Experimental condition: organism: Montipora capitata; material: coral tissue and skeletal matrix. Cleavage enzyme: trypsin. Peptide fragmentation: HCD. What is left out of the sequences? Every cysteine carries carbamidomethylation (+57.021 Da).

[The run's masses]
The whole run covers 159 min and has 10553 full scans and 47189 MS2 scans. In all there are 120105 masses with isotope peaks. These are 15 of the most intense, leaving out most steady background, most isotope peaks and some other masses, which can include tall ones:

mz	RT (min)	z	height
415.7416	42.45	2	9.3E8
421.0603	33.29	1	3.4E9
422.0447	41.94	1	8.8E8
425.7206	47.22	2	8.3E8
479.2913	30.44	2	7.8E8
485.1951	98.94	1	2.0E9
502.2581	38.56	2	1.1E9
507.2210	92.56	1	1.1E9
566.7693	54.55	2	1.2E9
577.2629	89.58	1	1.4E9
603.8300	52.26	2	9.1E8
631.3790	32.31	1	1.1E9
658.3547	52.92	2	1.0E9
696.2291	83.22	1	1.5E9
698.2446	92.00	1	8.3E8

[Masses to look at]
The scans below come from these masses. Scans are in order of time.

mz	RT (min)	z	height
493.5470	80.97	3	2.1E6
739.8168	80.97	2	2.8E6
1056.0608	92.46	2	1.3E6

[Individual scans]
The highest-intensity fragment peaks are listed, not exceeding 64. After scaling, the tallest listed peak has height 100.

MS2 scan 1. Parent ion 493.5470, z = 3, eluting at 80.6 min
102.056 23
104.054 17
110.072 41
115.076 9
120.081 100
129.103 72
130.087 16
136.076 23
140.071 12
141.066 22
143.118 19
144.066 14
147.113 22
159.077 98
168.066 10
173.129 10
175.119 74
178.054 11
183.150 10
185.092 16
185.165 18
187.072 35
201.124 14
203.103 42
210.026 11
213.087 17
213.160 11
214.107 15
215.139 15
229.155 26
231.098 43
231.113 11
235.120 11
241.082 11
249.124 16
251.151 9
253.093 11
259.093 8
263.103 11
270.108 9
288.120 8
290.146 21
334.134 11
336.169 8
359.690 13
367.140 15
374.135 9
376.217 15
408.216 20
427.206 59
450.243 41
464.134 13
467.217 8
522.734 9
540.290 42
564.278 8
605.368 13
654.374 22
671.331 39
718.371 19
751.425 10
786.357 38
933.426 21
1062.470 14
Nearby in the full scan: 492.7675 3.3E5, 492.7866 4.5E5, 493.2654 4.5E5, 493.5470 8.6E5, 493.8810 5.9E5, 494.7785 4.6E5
Candidate peptides:
1. DATEEFDMLHDR, probability 0.99
Identified fragments:
m/z 175.119: y_1
m/z 290.146: y_2
m/z 427.206: y_3
m/z 214.107: y_3 2+
m/z 540.290: y_4
m/z 671.331: y_5
m/z 336.169: y_5 2+
m/z 786.357: y_6
m/z 933.426: y_7
m/z 467.217: y_7 2+
m/z 1062.470: y_8
m/z 187.072: b_2
m/z 288.120: b_3
m/z 522.734: y_8-H2O 2+
m/z 270.108: b_3-H2O
m/z 159.077: a_2
m/z 203.103: internal-TE-CO
m/z 213.087: internal-TE-H2O
m/z 231.098: internal-TE
m/z 241.082: internal-EE-H2O
m/z 251.151: internal-LH
m/z 253.093: internal-HD
m/z 259.093: internal-EE
m/z 263.103: internal-FD
m/z 102.056: imm. E
m/z 104.054: imm. M
m/z 110.072: imm. H
m/z 120.081: imm. F

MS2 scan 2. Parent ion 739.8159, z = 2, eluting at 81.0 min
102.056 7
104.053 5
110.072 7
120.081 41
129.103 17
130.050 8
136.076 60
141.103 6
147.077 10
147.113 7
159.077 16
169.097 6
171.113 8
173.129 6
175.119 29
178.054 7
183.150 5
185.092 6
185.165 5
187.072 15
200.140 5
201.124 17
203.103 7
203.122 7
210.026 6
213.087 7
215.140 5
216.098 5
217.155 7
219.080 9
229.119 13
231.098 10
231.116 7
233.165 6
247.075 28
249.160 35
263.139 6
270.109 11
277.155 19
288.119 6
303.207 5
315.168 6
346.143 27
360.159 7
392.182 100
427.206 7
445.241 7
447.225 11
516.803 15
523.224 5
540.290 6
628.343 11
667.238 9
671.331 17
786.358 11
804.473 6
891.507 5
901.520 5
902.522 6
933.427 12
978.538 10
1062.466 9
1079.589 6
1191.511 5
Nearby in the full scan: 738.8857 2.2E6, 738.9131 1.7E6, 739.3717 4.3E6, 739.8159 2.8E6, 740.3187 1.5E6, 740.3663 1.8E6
The same neutral mass as scan 1, at another charge and at about the same time. The peaks in common include that scan's b_3, y_1, y_3, y_4, y_5, y_6, y_7 and y_8.
Candidate peptides:
1. DATEEFDMLHDR, probability 0.99
Identified fragments:
m/z 175.119: y_1
m/z 427.206: y_3
m/z 540.290: y_4
m/z 671.331: y_5
m/z 786.358: y_6
m/z 933.427: y_7
m/z 1062.466: y_8
m/z 1191.511: y_9
m/z 187.072: b_2
m/z 288.119: b_3
m/z 523.224: y_8-NH3 2+
m/z 270.109: b_3-H2O
m/z 159.077: a_2
m/z 360.159: internal-DML
m/z 102.056: imm. E
m/z 104.053: imm. M
m/z 110.072: imm. H
m/z 120.081: imm. F

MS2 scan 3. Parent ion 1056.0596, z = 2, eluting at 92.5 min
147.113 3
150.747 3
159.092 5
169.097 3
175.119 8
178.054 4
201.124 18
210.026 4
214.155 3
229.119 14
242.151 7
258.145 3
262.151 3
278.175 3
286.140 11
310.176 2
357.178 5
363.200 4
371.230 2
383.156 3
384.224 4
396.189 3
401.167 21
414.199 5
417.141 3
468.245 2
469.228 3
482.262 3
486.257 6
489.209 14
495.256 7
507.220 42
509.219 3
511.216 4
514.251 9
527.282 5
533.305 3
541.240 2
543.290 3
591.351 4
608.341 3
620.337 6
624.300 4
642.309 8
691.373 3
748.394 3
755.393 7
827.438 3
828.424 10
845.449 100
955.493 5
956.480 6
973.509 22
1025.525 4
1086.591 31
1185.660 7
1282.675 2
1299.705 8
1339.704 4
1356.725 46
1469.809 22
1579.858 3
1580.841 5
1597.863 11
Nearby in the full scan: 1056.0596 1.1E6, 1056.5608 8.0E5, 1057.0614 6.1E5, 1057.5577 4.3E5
Candidate peptides:
1. DIGDIQIGNVLQPGASGLTSR, probability 0.99
Identified fragments:
m/z 175.119: y_1
m/z 262.151: y_2
m/z 363.200: y_3
m/z 533.305: y_5
m/z 620.337: y_6
m/z 691.373: y_7
m/z 748.394: y_8
m/z 845.449: y_9
m/z 973.509: y_10
m/z 1086.591: y_11
m/z 1185.660: y_12
m/z 1299.705: y_13
m/z 1356.725: y_14
m/z 1469.809: y_15
m/z 1597.863: y_16
m/z 229.119: b_2
m/z 286.140: b_3
m/z 401.167: b_4
m/z 514.251: b_5
m/z 642.309: b_6
m/z 755.393: b_7
m/z 1025.525: b_10
m/z 827.438: y_9-H2O
m/z 828.424: y_9-NH3
m/z 955.493: y_10-H2O
m/z 956.480: y_10-NH3
m/z 1282.675: y_13-NH3
m/z 1339.704: y_14-NH3
m/z 1579.858: y_16-H2O
m/z 1580.841: y_16-NH3
m/z 383.156: b_4-H2O
m/z 624.300: b_6-H2O
m/z 201.124: a_2
m/z 258.145: a_3
m/z 486.257: a_5
m/z 214.155: internal-IQ-CO
m/z 242.151: internal-IQ
m/z 357.178: internal-DIQ
m/z 384.224: internal-IGNV
m/z 414.199: internal-GDIQ

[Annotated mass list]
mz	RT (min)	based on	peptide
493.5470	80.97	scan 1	DATEEFDMLHDR
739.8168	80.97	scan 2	DATEEFDMLHDR
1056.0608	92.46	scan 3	DIGDIQIGNVLQPGASGLTSR